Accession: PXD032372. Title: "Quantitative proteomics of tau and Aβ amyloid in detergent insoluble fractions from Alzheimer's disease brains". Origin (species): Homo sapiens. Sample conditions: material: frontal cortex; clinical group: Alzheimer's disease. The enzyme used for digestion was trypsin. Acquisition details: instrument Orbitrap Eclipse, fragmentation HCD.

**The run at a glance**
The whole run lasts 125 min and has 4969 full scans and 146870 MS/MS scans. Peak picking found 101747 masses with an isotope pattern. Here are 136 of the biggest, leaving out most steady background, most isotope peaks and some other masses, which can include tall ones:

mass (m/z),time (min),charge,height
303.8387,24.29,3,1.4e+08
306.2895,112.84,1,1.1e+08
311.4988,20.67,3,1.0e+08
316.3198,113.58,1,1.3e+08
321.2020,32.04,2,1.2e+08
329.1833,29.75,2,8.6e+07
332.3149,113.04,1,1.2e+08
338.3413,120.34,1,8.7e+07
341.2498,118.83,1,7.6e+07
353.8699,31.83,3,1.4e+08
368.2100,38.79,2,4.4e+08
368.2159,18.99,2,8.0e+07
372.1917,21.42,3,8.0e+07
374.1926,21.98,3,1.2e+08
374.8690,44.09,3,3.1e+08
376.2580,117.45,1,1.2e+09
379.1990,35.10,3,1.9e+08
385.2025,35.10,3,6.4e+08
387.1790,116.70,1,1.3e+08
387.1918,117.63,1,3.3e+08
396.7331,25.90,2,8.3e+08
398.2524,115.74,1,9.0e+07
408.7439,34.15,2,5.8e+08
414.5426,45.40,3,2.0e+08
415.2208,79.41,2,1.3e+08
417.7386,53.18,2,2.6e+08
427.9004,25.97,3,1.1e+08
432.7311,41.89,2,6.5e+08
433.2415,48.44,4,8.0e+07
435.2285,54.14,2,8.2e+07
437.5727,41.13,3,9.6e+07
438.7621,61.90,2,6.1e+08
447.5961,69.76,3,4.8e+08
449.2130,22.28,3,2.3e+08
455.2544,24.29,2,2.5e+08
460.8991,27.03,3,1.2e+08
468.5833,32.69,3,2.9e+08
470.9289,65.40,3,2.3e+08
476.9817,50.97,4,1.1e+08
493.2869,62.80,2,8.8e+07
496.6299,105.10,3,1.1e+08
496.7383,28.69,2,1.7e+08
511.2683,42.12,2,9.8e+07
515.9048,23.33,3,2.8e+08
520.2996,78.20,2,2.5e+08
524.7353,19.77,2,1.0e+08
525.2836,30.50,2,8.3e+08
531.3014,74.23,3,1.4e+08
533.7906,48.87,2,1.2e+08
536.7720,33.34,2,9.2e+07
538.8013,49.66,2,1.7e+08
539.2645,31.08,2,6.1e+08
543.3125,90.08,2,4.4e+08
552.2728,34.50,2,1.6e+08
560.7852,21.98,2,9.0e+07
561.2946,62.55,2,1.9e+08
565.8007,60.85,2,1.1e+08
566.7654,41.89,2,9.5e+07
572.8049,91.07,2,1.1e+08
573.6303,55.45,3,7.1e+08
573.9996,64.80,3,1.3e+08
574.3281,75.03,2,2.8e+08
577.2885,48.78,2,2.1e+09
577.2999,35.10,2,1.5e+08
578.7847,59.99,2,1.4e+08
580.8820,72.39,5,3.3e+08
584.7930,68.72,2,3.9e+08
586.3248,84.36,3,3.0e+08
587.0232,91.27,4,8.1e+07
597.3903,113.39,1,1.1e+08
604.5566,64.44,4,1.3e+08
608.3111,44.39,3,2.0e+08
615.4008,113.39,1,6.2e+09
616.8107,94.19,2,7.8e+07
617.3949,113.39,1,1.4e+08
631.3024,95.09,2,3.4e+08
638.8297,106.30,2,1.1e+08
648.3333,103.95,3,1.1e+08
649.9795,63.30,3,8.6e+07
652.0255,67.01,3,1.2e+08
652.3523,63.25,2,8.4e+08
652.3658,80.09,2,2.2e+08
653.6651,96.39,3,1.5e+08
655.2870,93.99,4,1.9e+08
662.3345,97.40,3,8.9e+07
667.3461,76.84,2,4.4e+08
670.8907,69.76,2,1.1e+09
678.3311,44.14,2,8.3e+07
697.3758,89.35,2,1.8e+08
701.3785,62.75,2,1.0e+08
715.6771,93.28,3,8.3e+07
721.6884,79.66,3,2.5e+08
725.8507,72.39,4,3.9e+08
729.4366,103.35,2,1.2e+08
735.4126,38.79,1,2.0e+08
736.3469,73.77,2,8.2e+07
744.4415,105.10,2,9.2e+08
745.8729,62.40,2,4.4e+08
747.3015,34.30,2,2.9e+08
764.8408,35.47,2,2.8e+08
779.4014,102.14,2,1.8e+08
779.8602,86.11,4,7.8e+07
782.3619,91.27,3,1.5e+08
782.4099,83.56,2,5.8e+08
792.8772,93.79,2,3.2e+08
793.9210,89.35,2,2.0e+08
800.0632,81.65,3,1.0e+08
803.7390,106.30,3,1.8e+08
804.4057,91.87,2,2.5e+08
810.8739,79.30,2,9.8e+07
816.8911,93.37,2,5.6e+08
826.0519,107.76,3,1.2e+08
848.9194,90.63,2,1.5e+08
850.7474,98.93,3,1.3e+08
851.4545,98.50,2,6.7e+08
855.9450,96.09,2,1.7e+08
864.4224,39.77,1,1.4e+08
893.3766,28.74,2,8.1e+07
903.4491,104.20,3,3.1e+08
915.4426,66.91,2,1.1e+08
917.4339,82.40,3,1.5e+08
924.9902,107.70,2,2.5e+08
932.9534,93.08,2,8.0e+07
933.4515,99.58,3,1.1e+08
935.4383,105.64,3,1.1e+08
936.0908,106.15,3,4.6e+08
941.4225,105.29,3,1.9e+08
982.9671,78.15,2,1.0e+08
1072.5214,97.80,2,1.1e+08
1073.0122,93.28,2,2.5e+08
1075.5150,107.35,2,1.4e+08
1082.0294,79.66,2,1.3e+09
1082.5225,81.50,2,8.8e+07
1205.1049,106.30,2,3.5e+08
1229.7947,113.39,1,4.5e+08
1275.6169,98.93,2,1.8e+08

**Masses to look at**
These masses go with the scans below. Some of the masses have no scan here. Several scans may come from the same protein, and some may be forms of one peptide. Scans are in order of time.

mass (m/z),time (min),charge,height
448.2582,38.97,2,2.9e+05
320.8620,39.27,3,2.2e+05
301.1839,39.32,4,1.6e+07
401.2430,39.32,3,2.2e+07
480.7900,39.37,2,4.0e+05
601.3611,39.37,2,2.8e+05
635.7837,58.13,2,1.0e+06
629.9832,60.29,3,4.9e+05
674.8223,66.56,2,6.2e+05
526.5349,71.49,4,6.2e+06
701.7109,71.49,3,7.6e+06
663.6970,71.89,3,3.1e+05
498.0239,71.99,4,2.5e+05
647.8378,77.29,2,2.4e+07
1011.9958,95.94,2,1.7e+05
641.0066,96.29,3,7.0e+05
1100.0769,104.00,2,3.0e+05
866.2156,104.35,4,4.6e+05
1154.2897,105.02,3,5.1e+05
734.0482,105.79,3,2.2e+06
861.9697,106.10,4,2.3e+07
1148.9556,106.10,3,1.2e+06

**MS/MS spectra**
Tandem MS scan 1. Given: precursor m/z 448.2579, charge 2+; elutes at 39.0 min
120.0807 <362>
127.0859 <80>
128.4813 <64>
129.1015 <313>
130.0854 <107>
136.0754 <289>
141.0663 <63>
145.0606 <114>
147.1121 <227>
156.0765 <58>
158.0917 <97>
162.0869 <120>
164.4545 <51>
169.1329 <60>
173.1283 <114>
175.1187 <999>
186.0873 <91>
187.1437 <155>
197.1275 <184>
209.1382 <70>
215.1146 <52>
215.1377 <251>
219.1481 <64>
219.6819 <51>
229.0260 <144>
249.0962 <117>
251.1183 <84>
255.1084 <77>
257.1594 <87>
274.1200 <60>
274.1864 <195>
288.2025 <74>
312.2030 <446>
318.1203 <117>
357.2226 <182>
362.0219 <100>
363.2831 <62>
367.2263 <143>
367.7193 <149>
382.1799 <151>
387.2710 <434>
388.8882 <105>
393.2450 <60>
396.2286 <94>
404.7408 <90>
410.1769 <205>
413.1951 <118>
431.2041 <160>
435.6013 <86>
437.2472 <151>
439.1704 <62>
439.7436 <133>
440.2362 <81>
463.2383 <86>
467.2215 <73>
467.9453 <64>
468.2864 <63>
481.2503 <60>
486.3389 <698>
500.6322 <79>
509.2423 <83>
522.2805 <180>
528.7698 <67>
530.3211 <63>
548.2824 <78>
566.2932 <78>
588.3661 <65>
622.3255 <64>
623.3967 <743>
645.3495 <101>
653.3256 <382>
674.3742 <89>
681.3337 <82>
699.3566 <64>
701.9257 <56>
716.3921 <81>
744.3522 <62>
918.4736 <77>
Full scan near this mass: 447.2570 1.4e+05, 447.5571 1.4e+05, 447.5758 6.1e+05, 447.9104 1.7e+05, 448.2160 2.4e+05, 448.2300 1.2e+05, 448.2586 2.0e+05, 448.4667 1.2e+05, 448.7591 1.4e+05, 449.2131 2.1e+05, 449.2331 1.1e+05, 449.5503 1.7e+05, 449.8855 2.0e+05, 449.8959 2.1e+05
Best candidate: SGQHVIVR (very strong)
Annotation: 175.12 = y1, 623.40 = y5, 486.34 = y4, 312.20 = y5++, 387.27 = y3, 410.18 = b4, 274.19 = y2, 382.18 = a4, 367.72 = y6-NH3++, 439.74 = p-NH3++, 145.06 = b2, 158.09 = y1-NH3, 396.23 = y7-NH3++, 186.09 = int. GQ, 404.74 = y7++, 257.16 = y2-NH3, 509.24 = b5, 255.11 = b3-H2O, 622.33 = b6, 481.25 = a5

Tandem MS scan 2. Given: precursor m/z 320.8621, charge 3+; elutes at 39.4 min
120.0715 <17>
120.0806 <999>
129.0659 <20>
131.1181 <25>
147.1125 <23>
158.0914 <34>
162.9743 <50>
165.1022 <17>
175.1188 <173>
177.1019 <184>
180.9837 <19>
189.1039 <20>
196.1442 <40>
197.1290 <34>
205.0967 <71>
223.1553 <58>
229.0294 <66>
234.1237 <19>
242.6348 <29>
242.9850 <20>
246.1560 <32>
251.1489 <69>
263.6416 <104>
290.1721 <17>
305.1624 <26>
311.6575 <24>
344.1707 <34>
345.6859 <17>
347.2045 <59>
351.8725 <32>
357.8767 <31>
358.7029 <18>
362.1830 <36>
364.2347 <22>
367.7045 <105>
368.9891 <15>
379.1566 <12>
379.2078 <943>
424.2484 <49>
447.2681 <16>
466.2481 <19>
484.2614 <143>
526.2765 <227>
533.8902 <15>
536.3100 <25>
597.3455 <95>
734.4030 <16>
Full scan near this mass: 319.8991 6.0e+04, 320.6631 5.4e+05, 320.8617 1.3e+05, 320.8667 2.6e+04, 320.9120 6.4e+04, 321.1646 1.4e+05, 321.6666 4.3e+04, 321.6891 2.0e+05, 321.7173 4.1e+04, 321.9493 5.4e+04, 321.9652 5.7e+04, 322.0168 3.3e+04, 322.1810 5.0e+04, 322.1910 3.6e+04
Best candidate: ILHIHTAR (very strong)
Annotation: 175.12 = y1, 484.26 = y4, 367.70 = y6++, 597.35 = y5, 347.20 = y3, 424.25 = y7++, 158.09 = y1-NH3, 246.16 = y2, 242.63 = y4++, 364.23 = b3, 234.12 = y4-NH3++, 466.25 = y4-H2O, 358.70 = y6-H2O++, 165.10 = y3-H2O++, 290.17 = y5-H2O++, 734.40 = y6

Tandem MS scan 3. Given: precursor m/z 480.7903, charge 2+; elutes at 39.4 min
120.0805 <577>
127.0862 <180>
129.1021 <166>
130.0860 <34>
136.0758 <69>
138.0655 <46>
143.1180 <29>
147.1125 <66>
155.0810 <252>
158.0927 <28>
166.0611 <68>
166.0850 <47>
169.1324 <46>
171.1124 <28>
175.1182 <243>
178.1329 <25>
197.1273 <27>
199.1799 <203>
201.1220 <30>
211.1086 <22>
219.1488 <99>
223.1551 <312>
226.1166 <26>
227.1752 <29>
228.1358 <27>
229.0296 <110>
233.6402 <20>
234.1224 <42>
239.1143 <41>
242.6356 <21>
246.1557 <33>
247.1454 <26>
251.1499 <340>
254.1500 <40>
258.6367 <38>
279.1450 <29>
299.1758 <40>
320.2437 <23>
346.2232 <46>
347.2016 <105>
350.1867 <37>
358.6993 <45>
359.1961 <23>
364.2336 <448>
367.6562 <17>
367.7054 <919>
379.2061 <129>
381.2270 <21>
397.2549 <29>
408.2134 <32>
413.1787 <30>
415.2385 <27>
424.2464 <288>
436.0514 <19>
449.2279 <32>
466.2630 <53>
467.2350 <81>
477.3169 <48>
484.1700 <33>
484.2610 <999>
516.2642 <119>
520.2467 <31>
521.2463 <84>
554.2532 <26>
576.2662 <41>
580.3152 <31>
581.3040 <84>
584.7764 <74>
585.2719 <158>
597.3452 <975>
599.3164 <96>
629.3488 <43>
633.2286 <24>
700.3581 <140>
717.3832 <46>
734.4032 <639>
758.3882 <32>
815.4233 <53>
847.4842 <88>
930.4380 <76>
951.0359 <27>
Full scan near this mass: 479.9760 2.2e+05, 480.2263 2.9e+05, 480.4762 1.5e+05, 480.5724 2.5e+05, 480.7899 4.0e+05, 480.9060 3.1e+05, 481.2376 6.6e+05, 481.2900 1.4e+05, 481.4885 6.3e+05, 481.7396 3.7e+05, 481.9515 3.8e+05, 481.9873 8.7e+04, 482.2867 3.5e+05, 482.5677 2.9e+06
Same neutral mass as scan 2, at another charge and at about the same time. The peaks in common include that scan's y2, y3, y4, y4++, y5, y6, y6++ and y7++.
Best candidate: ILHIHTAR (very strong)
Annotation: 484.26 = y4, 597.35 = y5, 367.71 = y6++, 734.40 = y6, 364.23 = b3, 251.15 = int. LH, 223.16 = int. LH-CO, 424.25 = y7++, 175.12 = y1, 199.18 = a2, 347.20 = y3, 847.48 = y7, 467.24 = y4-NH3, 477.32 = b4, 717.38 = y6-NH3, 346.22 = b3-H2O, 358.70 = y6-H2O++, 234.12 = y4-NH3++, 239.11 = int. HT, 299.18 = y5++, 246.16 = y2, 580.32 = y5-NH3, 227.18 = b2, 158.09 = y1-NH3, 415.24 = y7-H2O++, 359.20 = y6-NH3++, 242.64 = y4++

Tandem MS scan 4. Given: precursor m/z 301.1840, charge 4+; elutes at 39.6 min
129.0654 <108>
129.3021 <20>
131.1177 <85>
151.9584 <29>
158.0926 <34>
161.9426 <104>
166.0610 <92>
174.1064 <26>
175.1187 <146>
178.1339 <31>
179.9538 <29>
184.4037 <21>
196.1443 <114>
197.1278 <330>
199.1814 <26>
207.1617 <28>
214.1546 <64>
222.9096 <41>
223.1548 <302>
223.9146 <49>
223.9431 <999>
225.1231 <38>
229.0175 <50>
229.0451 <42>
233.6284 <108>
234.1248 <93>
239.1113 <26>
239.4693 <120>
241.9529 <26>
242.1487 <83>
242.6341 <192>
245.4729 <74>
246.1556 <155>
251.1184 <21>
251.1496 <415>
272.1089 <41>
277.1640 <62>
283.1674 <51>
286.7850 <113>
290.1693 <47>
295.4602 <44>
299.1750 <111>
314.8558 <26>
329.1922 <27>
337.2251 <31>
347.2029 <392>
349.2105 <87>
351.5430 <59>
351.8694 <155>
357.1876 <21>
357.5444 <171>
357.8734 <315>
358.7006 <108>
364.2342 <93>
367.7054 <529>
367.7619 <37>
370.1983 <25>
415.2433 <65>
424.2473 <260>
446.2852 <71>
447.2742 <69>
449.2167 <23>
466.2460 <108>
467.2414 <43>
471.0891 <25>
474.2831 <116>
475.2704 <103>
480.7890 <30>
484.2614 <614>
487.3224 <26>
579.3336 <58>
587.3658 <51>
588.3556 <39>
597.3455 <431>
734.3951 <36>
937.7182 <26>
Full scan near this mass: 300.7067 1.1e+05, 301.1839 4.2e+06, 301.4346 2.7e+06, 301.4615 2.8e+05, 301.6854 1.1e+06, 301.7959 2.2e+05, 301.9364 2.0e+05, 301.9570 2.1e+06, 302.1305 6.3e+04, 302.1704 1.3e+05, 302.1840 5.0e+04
Relative to scan 3, this peptide measures about 241.14 Da heavier. Shared peaks include scan 3's y2, y3, y4, y4++, y5, y5++, y6++ and y7++.
Best candidate: LQILHIHTAR (very strong)
Annotation: 484.26 = y4, 367.71 = y6++, 597.35 = y5, 251.15 = int. LH, 347.20 = y3, 223.15 = int. LH-CO, 424.25 = y7++, 242.63 = y4++, 246.16 = y2, 175.12 = y1, 299.18 = y5++, 358.70 = y6-H2O++, 466.25 = y4-H2O, 233.63 = y4-H2O++, 364.23 = int. ILH, 242.15 = b2, 245.47 = y6+++, 415.24 = y7-H2O++, 214.15 = a2, 579.33 = y5-H2O, 283.17 = y7+++, 587.37 = b5-H2O, 290.17 = y5-H2O++, 225.12 = b2-NH3, 158.09 = y1-NH3, 337.23 = b3-H2O, 480.79 = y8++, 329.19 = y3-H2O, 174.11 = y3++, 239.11 = int. HT

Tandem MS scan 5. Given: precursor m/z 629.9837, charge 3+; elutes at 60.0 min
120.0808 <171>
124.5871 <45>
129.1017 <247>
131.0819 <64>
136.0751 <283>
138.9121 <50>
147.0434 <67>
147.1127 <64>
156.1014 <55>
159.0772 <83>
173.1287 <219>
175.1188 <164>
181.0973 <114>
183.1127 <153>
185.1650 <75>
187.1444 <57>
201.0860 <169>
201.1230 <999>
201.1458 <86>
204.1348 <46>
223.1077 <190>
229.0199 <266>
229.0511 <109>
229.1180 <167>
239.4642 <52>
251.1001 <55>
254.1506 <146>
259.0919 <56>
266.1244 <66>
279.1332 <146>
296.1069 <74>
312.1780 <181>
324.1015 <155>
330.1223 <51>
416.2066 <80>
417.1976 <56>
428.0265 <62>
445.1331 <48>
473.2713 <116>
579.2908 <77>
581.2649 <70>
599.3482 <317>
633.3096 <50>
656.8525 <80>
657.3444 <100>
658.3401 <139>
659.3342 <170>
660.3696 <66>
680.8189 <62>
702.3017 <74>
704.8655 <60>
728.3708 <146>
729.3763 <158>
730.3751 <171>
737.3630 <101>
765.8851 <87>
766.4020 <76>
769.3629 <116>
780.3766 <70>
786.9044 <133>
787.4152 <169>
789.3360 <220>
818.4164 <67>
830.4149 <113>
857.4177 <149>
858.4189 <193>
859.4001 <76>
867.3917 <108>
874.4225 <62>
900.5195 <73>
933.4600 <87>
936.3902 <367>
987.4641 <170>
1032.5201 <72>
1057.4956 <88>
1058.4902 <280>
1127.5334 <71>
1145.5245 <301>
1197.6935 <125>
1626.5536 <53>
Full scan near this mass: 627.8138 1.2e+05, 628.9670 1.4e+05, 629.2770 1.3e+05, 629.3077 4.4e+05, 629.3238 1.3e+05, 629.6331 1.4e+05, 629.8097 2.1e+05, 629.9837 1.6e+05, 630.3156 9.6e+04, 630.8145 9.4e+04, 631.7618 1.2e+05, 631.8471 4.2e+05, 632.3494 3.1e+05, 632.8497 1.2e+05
Best candidate: DIEAM(ox)DPSILKGEPATGK (very strong)
Annotation: 201.12 = a2, 599.35 = y12++, 129.10 = y1-H2O, 730.38 = y14++, 659.33 = y7, 787.42 = y8, 229.12 = b2, 1197.69 = y12, 473.27 = y5, 830.41 = y16++, 765.89 = y15++, 656.85 = y13++, 900.52 = y9, 147.11 = y1, 204.13 = y2

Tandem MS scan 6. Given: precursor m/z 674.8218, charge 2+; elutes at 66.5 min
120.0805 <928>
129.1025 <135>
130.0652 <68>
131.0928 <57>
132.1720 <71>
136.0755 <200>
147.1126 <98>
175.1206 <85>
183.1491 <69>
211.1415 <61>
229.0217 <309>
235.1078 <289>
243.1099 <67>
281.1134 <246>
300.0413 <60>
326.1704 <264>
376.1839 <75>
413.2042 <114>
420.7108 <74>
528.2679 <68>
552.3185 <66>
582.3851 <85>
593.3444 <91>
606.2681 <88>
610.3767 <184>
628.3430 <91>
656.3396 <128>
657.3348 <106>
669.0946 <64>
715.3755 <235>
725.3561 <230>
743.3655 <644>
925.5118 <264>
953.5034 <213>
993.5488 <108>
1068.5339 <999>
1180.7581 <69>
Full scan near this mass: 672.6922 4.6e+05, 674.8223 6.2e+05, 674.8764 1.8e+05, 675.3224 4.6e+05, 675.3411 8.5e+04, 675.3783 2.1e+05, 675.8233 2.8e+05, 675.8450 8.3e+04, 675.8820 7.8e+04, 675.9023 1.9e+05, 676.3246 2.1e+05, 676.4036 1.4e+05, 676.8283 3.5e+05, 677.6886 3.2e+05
Best candidate: LREEGASPLDFD (very strong)
Annotation: 1068.53 = b10, 120.08 = immonium F, 743.37 = b7, 326.17 = int. PLD, 925.51 = a9, 281.11 = y2, 715.38 = a7, 725.36 = b7-H2O, 953.50 = b9, 656.34 = b6, 413.20 = int. SPLD, 628.34 = a6, 606.27 = y5, 376.18 = int. LDF, 420.71 = b8++, 183.15 = int. PL-CO, 528.27 = b4, 211.14 = int. PL

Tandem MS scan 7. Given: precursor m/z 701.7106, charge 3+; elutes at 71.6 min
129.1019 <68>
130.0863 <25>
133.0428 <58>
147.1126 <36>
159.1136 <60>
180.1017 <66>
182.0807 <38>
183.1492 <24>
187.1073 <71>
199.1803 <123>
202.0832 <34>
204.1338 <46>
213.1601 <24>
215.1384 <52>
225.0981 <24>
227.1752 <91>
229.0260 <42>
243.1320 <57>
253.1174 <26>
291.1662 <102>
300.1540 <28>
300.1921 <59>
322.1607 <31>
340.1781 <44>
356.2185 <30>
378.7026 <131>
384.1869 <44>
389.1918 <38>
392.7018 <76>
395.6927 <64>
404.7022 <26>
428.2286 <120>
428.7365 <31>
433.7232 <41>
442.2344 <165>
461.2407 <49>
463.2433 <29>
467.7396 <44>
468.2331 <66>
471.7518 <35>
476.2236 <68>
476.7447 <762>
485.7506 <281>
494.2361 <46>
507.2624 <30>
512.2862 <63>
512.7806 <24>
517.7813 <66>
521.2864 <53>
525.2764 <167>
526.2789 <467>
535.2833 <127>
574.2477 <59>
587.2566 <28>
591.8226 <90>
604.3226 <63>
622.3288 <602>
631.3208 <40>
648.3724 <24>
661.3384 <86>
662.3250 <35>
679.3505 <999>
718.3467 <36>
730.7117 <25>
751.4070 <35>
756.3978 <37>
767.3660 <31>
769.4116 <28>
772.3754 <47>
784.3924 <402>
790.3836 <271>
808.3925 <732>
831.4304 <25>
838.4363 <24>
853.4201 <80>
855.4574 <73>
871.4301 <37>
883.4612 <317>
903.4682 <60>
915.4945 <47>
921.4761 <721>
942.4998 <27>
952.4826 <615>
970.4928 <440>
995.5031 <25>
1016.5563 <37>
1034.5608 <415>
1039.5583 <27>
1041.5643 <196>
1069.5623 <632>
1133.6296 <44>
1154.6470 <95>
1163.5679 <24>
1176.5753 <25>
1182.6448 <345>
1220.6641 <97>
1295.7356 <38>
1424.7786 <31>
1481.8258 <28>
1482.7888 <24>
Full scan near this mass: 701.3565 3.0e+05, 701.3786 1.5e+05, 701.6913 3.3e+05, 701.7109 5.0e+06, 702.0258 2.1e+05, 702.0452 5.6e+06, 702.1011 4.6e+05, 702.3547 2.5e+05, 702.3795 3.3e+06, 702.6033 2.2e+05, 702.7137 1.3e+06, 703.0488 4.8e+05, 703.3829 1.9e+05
Best candidate: NSDRTPLVSVLLEGPPHSGK (very strong)
Annotation: 679.35 = y7, 476.74 = b9-H2O++, 808.39 = y8, 921.48 = y9, 1069.56 = b10, 952.48 = b9-H2O, 622.33 = y6, 526.28 = b10-H2O++, 970.49 = b9, 1034.56 = y10, 784.39 = b7, 1182.64 = b11, 883.46 = b8, 485.75 = b9++, 790.38 = y8-H2O, 1041.56 = a10, 525.28 = y5, 442.23 = b8++, 535.28 = b10++, 199.18 = int. LL-CO, 428.23 = y4, 291.17 = y3, 1220.66 = y12, 1154.65 = a11, 227.18 = int. LL, 591.82 = b11++, 661.34 = y7-H2O, 392.70 = b7++, 187.11 = y2-NH3, 129.10 = y1-H2O, 476.22 = int. PPHSG, 517.78 = y10++, 395.69 = y8-H2O++, 604.32 = y6-H2O, 903.47 = y9-H2O, 300.19 = int. LVS, 243.13 = int. LE, 215.14 = int. LE-CO, 461.24 = y9++, 204.13 = y2, 1133.63 = y11, 340.18 = y7++, 384.19 = b7-NH3++, 433.72 = b8-NH3++, 389.19 = int. GPPH, 1295.74 = b12, 1016.56 = y10-H2O, 756.40 = a7, 147.11 = y1, 662.33 = y7-NH3, 202.08 = b2, 1424.78 = b13, 767.37 = b7-NH3, 356.22 = int. LLE, 507.26 = y5-H2O, 300.15 = int. LEG, 942.50 = a9, 404.70 = y8++, 130.09 = y1-NH3, 648.37 = b12++, 225.10 = int. HS, 213.16 = int. LV

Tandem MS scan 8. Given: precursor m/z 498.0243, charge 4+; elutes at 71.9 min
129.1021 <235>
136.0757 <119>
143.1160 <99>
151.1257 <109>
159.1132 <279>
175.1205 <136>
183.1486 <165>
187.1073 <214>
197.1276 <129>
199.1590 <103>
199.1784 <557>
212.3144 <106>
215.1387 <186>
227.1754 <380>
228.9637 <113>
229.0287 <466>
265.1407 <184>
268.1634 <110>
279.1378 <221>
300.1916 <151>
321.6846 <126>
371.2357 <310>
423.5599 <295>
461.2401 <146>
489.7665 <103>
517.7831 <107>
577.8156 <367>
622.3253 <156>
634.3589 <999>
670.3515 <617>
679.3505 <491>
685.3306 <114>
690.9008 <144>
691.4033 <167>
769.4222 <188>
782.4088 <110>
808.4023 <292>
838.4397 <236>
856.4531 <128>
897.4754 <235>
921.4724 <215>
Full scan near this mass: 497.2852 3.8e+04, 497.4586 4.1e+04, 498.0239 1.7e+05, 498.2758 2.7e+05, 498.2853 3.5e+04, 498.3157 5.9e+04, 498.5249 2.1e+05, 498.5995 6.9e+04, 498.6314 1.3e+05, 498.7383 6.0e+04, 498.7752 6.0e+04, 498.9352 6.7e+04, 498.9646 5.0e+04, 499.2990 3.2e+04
Against scan 7, the neutral mass is about 114.04 Da lighter. Shared peaks include that scan's y6, y7, y8, y9, y9++ and y10++. Shifted by that mass: that scan's b7 to 670.35 (b6 here), b8 to 769.42 (b7 here), b9 to 856.45 (b8 here).
Best candidate: SDRTPLVSVLLEGPPHSGK (very strong)
Annotation: 670.35 = b6, 679.35 = y7, 808.40 = y8, 838.44 = b8-H2O, 129.10 = y1-H2O, 279.14 = b5++, 921.47 = y9, 187.11 = y2-NH3, 769.42 = b7, 622.33 = y6, 300.19 = int. LVS, 461.24 = y9++, 856.45 = b8, 517.78 = y10++

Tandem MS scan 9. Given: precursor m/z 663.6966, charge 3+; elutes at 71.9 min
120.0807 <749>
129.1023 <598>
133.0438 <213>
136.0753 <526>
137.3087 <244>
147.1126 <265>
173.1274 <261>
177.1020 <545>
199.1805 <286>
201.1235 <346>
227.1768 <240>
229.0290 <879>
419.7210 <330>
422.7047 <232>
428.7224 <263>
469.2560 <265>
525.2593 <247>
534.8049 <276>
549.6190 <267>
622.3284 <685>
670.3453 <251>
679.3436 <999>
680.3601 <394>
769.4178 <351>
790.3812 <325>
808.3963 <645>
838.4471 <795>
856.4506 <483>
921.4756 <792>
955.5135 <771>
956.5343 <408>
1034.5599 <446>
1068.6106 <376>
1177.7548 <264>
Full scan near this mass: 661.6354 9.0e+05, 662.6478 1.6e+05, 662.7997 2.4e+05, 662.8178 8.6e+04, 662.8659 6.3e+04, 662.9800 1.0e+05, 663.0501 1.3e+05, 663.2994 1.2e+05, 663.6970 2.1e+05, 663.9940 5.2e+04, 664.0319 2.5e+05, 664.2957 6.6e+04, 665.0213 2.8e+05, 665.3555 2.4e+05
Same neutral mass as scan 8, in a different charge state and at about the same time. Shared peaks include scan 8's b6, b7, b8, y6, y7, y8 and y9.
Best candidate: SDRTPLVSVLLEGPPHSGK (very strong)
Annotation: 679.34 = y7, 838.45 = b8-H2O, 921.48 = y9, 955.51 = b9, 622.33 = y6, 808.40 = y8, 129.10 = y1-H2O, 856.45 = b8, 1034.56 = y10, 1068.61 = b10, 769.42 = b7, 419.72 = b8-H2O++, 790.38 = y8-H2O, 199.18 = int. LL-CO, 534.80 = b10++, 469.26 = b9-H2O++, 147.11 = y1, 428.72 = b8++, 670.35 = b6, 227.18 = int. LL

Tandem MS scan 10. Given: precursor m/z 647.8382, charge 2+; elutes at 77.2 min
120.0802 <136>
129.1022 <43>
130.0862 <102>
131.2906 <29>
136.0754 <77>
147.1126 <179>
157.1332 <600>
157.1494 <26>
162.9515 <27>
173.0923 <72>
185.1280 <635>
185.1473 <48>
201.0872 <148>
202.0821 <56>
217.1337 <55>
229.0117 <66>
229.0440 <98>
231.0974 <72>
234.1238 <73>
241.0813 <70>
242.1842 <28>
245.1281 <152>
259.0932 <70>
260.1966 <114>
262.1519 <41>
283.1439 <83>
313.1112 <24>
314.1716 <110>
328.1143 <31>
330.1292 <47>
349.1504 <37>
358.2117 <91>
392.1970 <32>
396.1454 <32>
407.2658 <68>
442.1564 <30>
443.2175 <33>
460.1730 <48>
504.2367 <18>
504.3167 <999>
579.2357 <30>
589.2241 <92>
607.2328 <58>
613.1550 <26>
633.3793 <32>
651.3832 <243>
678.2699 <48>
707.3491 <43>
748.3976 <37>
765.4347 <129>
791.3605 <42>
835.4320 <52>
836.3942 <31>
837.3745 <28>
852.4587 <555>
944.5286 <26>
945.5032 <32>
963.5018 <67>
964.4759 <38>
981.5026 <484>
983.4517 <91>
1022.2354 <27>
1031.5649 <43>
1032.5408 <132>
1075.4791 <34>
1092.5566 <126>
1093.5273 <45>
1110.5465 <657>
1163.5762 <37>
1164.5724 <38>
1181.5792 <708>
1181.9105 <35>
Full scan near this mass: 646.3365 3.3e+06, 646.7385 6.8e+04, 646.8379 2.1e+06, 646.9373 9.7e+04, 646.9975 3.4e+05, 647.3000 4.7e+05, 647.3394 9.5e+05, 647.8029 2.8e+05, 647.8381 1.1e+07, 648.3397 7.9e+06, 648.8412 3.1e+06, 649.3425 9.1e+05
Best candidate: IAEESNFPFIK (very strong)
Annotation: 504.32 = y4, 1181.58 = y10, 1110.55 = y9, 185.13 = b2, 157.13 = a2, 852.46 = y7, 981.50 = y8, 651.38 = y5, 147.11 = y1, 245.13 = int. FP, 201.09 = int. AE, 120.08 = immonium F, 765.43 = y6, 260.20 = y2, 314.17 = b3, 130.09 = y1-NH3, 358.21 = int. PFI, 173.09 = int. AE-CO, 231.10 = int. EE-CO, 241.08 = int. EE-H2O, 259.09 = int. EE, 407.27 = y3, 963.50 = y8-H2O, 202.08 = int. SN, 217.13 = int. FP-CO, 835.43 = y7-NH3, 330.13 = int. AEE, 1093.53 = y9-NH3, 129.10 = y1-H2O, 791.36 = b7, 964.48 = y8-NH3, 1164.57 = y10-NH3, 349.15 = int. SNF, 748.40 = y6-NH3, 1163.58 = y10-H2O, 443.22 = b4, 392.20 = int. FPF, 242.18 = y2-H2O

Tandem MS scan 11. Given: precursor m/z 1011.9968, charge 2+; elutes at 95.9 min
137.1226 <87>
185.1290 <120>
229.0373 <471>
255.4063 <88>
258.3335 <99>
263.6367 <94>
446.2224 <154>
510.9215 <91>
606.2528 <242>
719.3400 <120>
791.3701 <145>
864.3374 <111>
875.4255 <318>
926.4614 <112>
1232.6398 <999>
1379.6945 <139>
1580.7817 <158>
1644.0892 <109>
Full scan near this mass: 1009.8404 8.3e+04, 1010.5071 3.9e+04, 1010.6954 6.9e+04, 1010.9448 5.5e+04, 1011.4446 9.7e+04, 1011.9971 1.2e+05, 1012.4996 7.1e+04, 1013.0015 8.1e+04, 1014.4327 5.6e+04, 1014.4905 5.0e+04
Against scan 10, the neutral mass is about 728.32 Da heavier. Shared peaks include that scan's b2 and b7. Shifted by that mass: scan 10's y1 to 875.43 (y7 here), y4 to 1232.64 (y10 here), y5 to 1379.69 (y11 here), y7 to 1580.78 (y13 here).
Best candidate: IAEESNFPFIK(fo)IC(cam)SPDK (strong)
Annotation: 1232.64 = y10, 875.43 = y7, 606.25 = y5, 1580.78 = y13, 446.22 = y4, 791.37 = b7, 1379.69 = y11, 719.34 = y6, 185.13 = b2

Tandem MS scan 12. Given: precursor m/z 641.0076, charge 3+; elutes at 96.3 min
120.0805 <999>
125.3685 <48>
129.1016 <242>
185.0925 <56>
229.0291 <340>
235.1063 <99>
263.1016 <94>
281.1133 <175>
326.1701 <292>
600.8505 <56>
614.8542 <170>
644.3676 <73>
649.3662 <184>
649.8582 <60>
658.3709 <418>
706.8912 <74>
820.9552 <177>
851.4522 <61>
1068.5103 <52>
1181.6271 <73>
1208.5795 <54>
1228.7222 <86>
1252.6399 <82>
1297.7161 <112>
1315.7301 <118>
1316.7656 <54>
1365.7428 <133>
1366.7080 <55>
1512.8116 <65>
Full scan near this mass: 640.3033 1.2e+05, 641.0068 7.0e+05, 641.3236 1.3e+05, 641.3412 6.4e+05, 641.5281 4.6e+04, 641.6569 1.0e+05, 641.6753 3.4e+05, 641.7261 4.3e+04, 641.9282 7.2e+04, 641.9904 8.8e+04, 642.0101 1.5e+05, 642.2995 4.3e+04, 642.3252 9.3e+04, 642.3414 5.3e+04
Relative to scan 6, the neutral mass is about 572.37 Da heavier. Recurring here: that scan's y2. Moved by the same mass, divided by the ion's charge: scan 6's b6 to 1228.72 (b11 here), b7 to 1315.73 (b12 here), b8++ to 706.89 (b13++ here).
Best candidate: KFLALLREEGASPLDFD (strong)
Annotation: 120.08 = immonium F, 658.37 = b12++, 326.17 = int. PLD, 649.37 = b12-H2O++, 820.96 = b15++, 281.11 = y2, 614.85 = b11++, 1315.73 = b12, 1297.72 = b12-H2O, 263.10 = y2-H2O, 1228.72 = b11, 706.89 = b13++, 649.86 = b12-NH3++, 185.09 = int. SP

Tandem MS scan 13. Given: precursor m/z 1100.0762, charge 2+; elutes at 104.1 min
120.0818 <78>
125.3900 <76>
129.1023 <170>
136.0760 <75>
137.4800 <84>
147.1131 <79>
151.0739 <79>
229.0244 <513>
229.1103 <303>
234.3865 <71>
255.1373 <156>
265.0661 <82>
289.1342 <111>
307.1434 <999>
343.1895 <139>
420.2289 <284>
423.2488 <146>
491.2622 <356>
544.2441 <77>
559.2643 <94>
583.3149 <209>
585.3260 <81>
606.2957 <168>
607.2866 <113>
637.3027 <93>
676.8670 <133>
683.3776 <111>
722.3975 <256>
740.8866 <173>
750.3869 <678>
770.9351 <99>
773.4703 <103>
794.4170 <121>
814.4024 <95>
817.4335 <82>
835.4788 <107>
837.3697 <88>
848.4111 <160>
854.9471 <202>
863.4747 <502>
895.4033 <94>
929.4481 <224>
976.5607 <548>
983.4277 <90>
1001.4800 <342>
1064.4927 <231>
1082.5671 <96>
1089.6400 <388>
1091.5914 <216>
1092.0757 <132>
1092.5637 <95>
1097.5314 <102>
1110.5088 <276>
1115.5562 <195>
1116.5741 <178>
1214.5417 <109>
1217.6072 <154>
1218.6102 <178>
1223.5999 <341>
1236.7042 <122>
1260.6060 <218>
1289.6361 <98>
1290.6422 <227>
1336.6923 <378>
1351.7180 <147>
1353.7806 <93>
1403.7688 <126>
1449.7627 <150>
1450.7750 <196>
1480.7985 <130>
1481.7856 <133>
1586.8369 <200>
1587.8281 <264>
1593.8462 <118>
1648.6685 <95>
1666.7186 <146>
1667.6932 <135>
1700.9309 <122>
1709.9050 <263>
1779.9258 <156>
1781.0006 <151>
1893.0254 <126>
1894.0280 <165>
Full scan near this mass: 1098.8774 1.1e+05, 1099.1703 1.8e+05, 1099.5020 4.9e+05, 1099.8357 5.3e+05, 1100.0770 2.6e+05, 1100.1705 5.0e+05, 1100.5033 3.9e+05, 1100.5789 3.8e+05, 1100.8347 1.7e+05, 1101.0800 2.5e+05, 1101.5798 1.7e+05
Best candidate: LGANSGLHIIIFDEIDAIC(cam)K (very strong)
Annotation: 307.14 = y2, 750.39 = b8, 976.56 = b10, 863.47 = b9, 1089.64 = b11, 1336.69 = y11, 491.26 = y4, 1223.60 = y10, 420.23 = y3, 1110.51 = y9, 1587.83 = y13 isotope, 722.40 = a8, 854.95 = b16++, 1586.84 = y13, 1450.78 = y12 isotope, 740.89 = b14++, 129.10 = y1-H2O, 606.30 = y5, 1894.03 = b18 isotope, 848.41 = y7, 1779.93 = b17, 1449.76 = y12, 1351.72 = b13, 1480.80 = b14, 1893.03 = b18, 1236.70 = b12, 1593.85 = b15, 289.13 = y2-H2O, 835.48 = a9, 147.11 = y1, 120.08 = immonium F

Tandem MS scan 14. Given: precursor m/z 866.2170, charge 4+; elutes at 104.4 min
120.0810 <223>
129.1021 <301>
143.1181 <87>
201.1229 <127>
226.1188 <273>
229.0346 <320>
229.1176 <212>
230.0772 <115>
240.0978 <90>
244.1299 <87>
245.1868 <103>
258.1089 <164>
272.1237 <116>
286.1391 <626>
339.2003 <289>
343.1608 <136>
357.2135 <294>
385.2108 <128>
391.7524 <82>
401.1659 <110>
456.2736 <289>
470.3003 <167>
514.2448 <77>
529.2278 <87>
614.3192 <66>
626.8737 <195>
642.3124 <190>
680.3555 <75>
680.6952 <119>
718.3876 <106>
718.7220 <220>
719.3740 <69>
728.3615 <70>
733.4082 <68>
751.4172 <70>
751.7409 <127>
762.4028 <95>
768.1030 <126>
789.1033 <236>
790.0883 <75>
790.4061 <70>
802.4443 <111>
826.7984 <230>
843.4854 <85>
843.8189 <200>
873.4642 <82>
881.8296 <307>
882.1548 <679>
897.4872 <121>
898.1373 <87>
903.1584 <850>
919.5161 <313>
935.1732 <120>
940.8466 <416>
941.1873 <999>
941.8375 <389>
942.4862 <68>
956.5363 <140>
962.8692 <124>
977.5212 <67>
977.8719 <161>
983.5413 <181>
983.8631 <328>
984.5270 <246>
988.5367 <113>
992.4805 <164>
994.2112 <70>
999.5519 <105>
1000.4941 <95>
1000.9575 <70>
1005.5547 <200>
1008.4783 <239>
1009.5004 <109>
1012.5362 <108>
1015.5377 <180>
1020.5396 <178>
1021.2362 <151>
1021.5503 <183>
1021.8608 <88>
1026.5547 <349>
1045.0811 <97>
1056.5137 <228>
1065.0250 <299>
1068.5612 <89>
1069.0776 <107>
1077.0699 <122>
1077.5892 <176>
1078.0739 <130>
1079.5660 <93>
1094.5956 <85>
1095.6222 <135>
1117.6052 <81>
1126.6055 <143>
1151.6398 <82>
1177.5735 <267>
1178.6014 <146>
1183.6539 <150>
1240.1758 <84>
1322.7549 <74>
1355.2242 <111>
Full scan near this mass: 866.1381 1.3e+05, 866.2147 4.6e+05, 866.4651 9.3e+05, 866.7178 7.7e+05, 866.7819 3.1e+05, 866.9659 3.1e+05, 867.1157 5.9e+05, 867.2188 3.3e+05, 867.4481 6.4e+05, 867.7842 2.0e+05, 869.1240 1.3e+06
Best candidate: IDGVEQLNNILVIGM(ox)TNRPDLIDEALLRPGR with an M+1 precursor (very weak) or IDGVEQLNN(deam)ILVIGM(ox)TNRPDLIDEALLRPGR (very weak) or IDGVEQLN(deam)NILVIGM(ox)TNRPDLIDEALLRPGR (very weak)
Annotation, assuming the first: 286.14 = b3, 1026.55 = y9, 357.21 = a4, 456.27 = y8++, 789.10 = y21+++, 826.80 = y22+++, 718.72 = y19+++ isotope, 229.12 = b2, 626.87 = y11++, 642.31 = b6, 1020.54 = y18++, 1126.61 = y20++, 385.21 = b4, 201.12 = a2, 1077.07 = y19++, 680.70 = y18+++, 272.12 = int. DGV, 988.54 = y18-CH4SO++, 802.44 = y14-NH3++, 401.17 = int. DGVE, 718.39 = y19+++, 1045.08 = y19-CH4SO++, 1068.56 = y19-NH3++, 391.75 = y7++, 1117.61 = y20-H2O++, 514.24 = b5, 751.42 = y20+++

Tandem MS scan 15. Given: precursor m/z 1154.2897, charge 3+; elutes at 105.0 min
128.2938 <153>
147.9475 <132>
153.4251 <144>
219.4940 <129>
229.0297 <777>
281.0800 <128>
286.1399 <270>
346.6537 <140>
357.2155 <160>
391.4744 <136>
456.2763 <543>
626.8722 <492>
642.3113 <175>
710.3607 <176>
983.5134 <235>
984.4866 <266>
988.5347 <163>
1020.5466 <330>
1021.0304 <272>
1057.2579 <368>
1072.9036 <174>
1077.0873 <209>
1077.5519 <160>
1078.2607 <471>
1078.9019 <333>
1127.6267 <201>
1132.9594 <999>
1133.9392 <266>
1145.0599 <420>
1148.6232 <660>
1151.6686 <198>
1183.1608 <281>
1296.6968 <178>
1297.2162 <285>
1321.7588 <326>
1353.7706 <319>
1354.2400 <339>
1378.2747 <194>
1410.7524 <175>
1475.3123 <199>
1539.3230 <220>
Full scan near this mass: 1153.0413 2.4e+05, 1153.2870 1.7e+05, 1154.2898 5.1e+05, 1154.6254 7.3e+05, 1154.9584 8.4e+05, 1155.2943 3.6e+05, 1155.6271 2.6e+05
Best candidate: IDGVEQLNNILVIGM(ox)TNRPDLIDEALLRPGR (strong)
Annotation: 1132.96 = p-CH4SO+++, 1148.62 = p-NH3+++, 456.28 = y8++, 626.87 = y11++, 1078.26 = y29+++, 1020.55 = y18++, 1183.16 = y21++, 286.14 = b3, 983.51 = y17-NH3++, 1077.09 = y19++, 642.31 = b6, 988.53 = y18-CH4SO++

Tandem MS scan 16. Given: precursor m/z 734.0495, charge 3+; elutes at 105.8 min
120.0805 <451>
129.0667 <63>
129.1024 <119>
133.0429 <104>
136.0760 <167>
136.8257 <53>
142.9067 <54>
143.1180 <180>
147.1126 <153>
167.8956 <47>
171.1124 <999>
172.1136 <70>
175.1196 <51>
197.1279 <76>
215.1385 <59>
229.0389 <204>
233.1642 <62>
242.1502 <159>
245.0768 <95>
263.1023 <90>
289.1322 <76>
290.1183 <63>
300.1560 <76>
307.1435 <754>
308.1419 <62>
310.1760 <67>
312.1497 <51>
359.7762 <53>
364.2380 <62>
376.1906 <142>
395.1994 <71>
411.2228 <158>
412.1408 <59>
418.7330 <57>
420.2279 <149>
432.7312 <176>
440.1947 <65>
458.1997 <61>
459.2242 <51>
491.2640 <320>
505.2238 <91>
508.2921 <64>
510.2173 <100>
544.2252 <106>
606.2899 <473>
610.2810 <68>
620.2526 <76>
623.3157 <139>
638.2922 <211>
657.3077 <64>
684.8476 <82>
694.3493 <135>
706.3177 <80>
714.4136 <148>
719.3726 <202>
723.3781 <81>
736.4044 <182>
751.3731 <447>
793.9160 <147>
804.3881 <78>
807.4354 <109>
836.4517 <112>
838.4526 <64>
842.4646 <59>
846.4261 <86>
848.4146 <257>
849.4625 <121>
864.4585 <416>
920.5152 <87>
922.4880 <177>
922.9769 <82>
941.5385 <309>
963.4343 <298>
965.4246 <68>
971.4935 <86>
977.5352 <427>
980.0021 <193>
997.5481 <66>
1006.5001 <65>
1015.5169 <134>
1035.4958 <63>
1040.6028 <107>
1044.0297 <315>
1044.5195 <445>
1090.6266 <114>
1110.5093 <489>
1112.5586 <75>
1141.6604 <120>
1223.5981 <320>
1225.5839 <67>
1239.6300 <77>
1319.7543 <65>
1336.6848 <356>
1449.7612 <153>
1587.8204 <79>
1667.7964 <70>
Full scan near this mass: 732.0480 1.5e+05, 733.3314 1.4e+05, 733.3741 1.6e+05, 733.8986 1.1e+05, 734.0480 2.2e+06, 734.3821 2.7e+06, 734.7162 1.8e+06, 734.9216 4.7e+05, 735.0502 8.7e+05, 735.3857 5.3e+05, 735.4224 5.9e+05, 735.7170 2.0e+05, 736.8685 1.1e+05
Compared with scan 13, the neutral mass is about 0.99 Da heavier. Shared peaks include scan 13's y3, y4, y5, y7, y9, y10, y11 and y12. Moved by the same mass: scan 13's b8 to 751.37, b9 to 864.46, b10 to 977.54, b11 to 1090.63.
Best candidate: LGAN(deam)SGLHIIIFDEIDAIC(cam)K (strong)
Annotation: 171.11 = b2, 307.14 = y2, 1110.51 = y9, 606.29 = y5, 120.08 = immonium F, 751.37 = b8, 977.54 = b10, 864.46 = b9, 1336.68 = y11, 491.26 = y4, 1223.60 = y10, 1044.03 = y19++, 963.43 = y8, 848.41 = y7, 719.37 = y6, 980.00 = y17++, 143.12 = a2, 922.49 = y16++, 432.73 = b9++, 242.15 = b3, 1449.76 = y12, 147.11 = y1, 420.23 = y3, 793.92 = y13++, 376.19 = b8++, 1015.52 = y18++, 129.10 = y1-H2O, 1090.63 = b11, 133.04 = immonium C(cam), 245.08 = int. DE, 263.10 = int. FD, 971.49 = y17-NH3++, 846.43 = b16-H2O++, 723.38 = a8, 289.13 = y2-H2O, 300.16 = int. IDA, 172.11 = b2 isotope, 1006.50 = y18-H2O++, 290.12 = y2-NH3, 129.07 = int. GA

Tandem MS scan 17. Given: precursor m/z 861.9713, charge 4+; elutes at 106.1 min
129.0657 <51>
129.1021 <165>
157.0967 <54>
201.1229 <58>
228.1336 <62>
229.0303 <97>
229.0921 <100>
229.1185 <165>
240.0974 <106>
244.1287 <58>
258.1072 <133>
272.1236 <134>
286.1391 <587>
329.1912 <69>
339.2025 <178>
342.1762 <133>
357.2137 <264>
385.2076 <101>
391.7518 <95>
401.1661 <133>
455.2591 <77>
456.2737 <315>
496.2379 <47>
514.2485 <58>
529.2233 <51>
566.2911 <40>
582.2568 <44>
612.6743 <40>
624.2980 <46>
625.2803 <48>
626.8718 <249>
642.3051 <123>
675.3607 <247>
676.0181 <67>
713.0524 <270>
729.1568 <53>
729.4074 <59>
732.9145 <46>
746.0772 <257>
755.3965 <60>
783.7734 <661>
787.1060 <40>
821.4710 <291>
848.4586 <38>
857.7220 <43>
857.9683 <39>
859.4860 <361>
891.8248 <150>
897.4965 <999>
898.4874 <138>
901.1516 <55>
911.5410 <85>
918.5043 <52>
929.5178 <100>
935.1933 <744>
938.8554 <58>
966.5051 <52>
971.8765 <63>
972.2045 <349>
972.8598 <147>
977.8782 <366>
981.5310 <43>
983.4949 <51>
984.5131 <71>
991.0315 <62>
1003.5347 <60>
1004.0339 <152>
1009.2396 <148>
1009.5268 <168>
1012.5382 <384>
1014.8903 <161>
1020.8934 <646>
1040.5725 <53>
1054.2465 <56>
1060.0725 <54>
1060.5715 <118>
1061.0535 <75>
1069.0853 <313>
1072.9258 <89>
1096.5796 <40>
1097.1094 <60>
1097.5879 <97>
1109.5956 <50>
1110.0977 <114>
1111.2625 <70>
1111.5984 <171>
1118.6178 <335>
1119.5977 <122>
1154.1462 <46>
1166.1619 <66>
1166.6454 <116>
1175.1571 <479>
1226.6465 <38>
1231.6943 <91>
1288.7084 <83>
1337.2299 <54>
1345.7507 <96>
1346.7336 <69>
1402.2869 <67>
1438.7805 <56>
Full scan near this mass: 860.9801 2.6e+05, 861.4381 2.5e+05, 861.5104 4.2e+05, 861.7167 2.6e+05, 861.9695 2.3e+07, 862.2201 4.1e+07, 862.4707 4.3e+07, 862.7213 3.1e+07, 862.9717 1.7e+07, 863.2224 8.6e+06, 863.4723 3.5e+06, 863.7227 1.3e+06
Compared with scan 15, this peptide measures about 15.99 Da lighter. The peaks in common include scan 15's b3, b6, y8++ and y11++. Shifted by that mass, divided by the ion's charge: scan 15's y18++ to 1012.54, y19++ to 1069.09, y21++ to 1175.16, y29+++ to 1072.93.
Best candidate: IDGVEQLNNILVIGMTNRPDLIDEALLRPGR (very strong)
Annotation: 897.50 = y24+++, 935.19 = y25+++, 783.77 = y21+++, 1020.89 = y27+++, 286.14 = b3, 1175.16 = y21++, 1012.54 = y18++, 977.88 = y26+++, 859.49 = y23+++, 1118.62 = y20++, 456.27 = y8++, 1069.09 = y19++, 821.47 = y22+++, 713.05 = y19+++, 357.21 = a4, 746.08 = y20+++, 626.87 = y11++, 675.36 = y18+++, 1111.60 = y30+++ isotope, 1009.53 = y9-NH3, 129.10 = int. GV-CO, 229.12 = b2, 1004.03 = y18-NH3++, 272.12 = int. DGV, 258.11 = int. EQ, 401.17 = int. DGVE, 342.18 = int. LNN, 642.31 = b6, 1060.57 = y19-NH3++, 1166.65 = y21-NH3++, 1110.10 = y20-NH3++, 240.10 = int. EQ-H2O, 385.21 = b4, 229.09 = int. NN, 1345.75 = y24++, 391.75 = y7++, 1231.69 = y22++, 1072.93 = y29+++, 911.54 = y8, 1288.71 = y23++, 455.26 = int. LNNI, 1111.26 = y30+++, 329.19 = y3, 1402.29 = y25++, 1166.16 = y21-H2O++, 991.03 = b18++, 228.13 = int. LN, 755.40 = b7, 1003.53 = y18-H2O++, 514.25 = b5, 201.12 = a2, 1060.07 = y19-H2O++, 1337.23 = y24-NH3++, 157.10 = int. GV, 918.50 = y16++, 1109.60 = y20-H2O++, 625.28 = b6-NH3, 496.24 = b5-H2O, 624.30 = b6-H2O, 732.91 = y13++, 857.72 = p-NH3++++, 612.67 = y16+++, 1096.58 = b10, 857.97 = p-NH3++++ isotope

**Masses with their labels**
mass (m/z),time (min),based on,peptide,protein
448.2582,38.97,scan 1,SGQHVIVR,NSF
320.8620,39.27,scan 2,ILHIHTAR,NSF
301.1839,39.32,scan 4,LQILHIHTAR,NSF
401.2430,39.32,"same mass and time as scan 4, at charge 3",LQILHIHTAR,NSF
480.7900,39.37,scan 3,ILHIHTAR,NSF
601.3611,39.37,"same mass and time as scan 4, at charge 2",LQILHIHTAR,NSF
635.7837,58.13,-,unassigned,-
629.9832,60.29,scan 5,DIEAM(ox)DPSILKGEPATGK,NSF
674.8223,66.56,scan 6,LREEGASPLDFD,NSF
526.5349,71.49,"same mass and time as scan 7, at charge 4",NSDRTPLVSVLLEGPPHSGK,NSF
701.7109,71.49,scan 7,NSDRTPLVSVLLEGPPHSGK,NSF
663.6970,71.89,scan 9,SDRTPLVSVLLEGPPHSGK,NSF
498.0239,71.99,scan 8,SDRTPLVSVLLEGPPHSGK,NSF
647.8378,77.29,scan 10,IAEESNFPFIK,NSF
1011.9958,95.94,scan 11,IAEESNFPFIK(fo)IC(cam)SPDK,NSF
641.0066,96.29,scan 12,KFLALLREEGASPLDFD,NSF
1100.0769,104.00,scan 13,LGANSGLHIIIFDEIDAIC(cam)K,NSF
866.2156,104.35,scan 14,IDGVEQLNNILVIGM(ox)TNRPDLIDEALLRPGR with an M+1 precursor (only a guess),"NSF, if the peptide is right"
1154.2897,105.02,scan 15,IDGVEQLNNILVIGM(ox)TNRPDLIDEALLRPGR,NSF
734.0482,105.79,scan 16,LGAN(deam)SGLHIIIFDEIDAIC(cam)K,NSF
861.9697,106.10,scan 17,IDGVEQLNNILVIGMTNRPDLIDEALLRPGR,NSF
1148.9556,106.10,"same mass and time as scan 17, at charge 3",IDGVEQLNNILVIGMTNRPDLIDEALLRPGR,NSF

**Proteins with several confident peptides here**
- Scans 1, 2, 3, 4, 5, 6, 7, 8, 9, 10, 11, 12, 13, 15, 16 and 17: 12 peptides of Vesicle-fusing ATPase (NSF, P46459). These scans cover residues 31-38, 151-168, 316-335, 358-388, 404-413, 530-549, 556-572 and 728-744 of its 744 residues. Scan 14 may belong here too.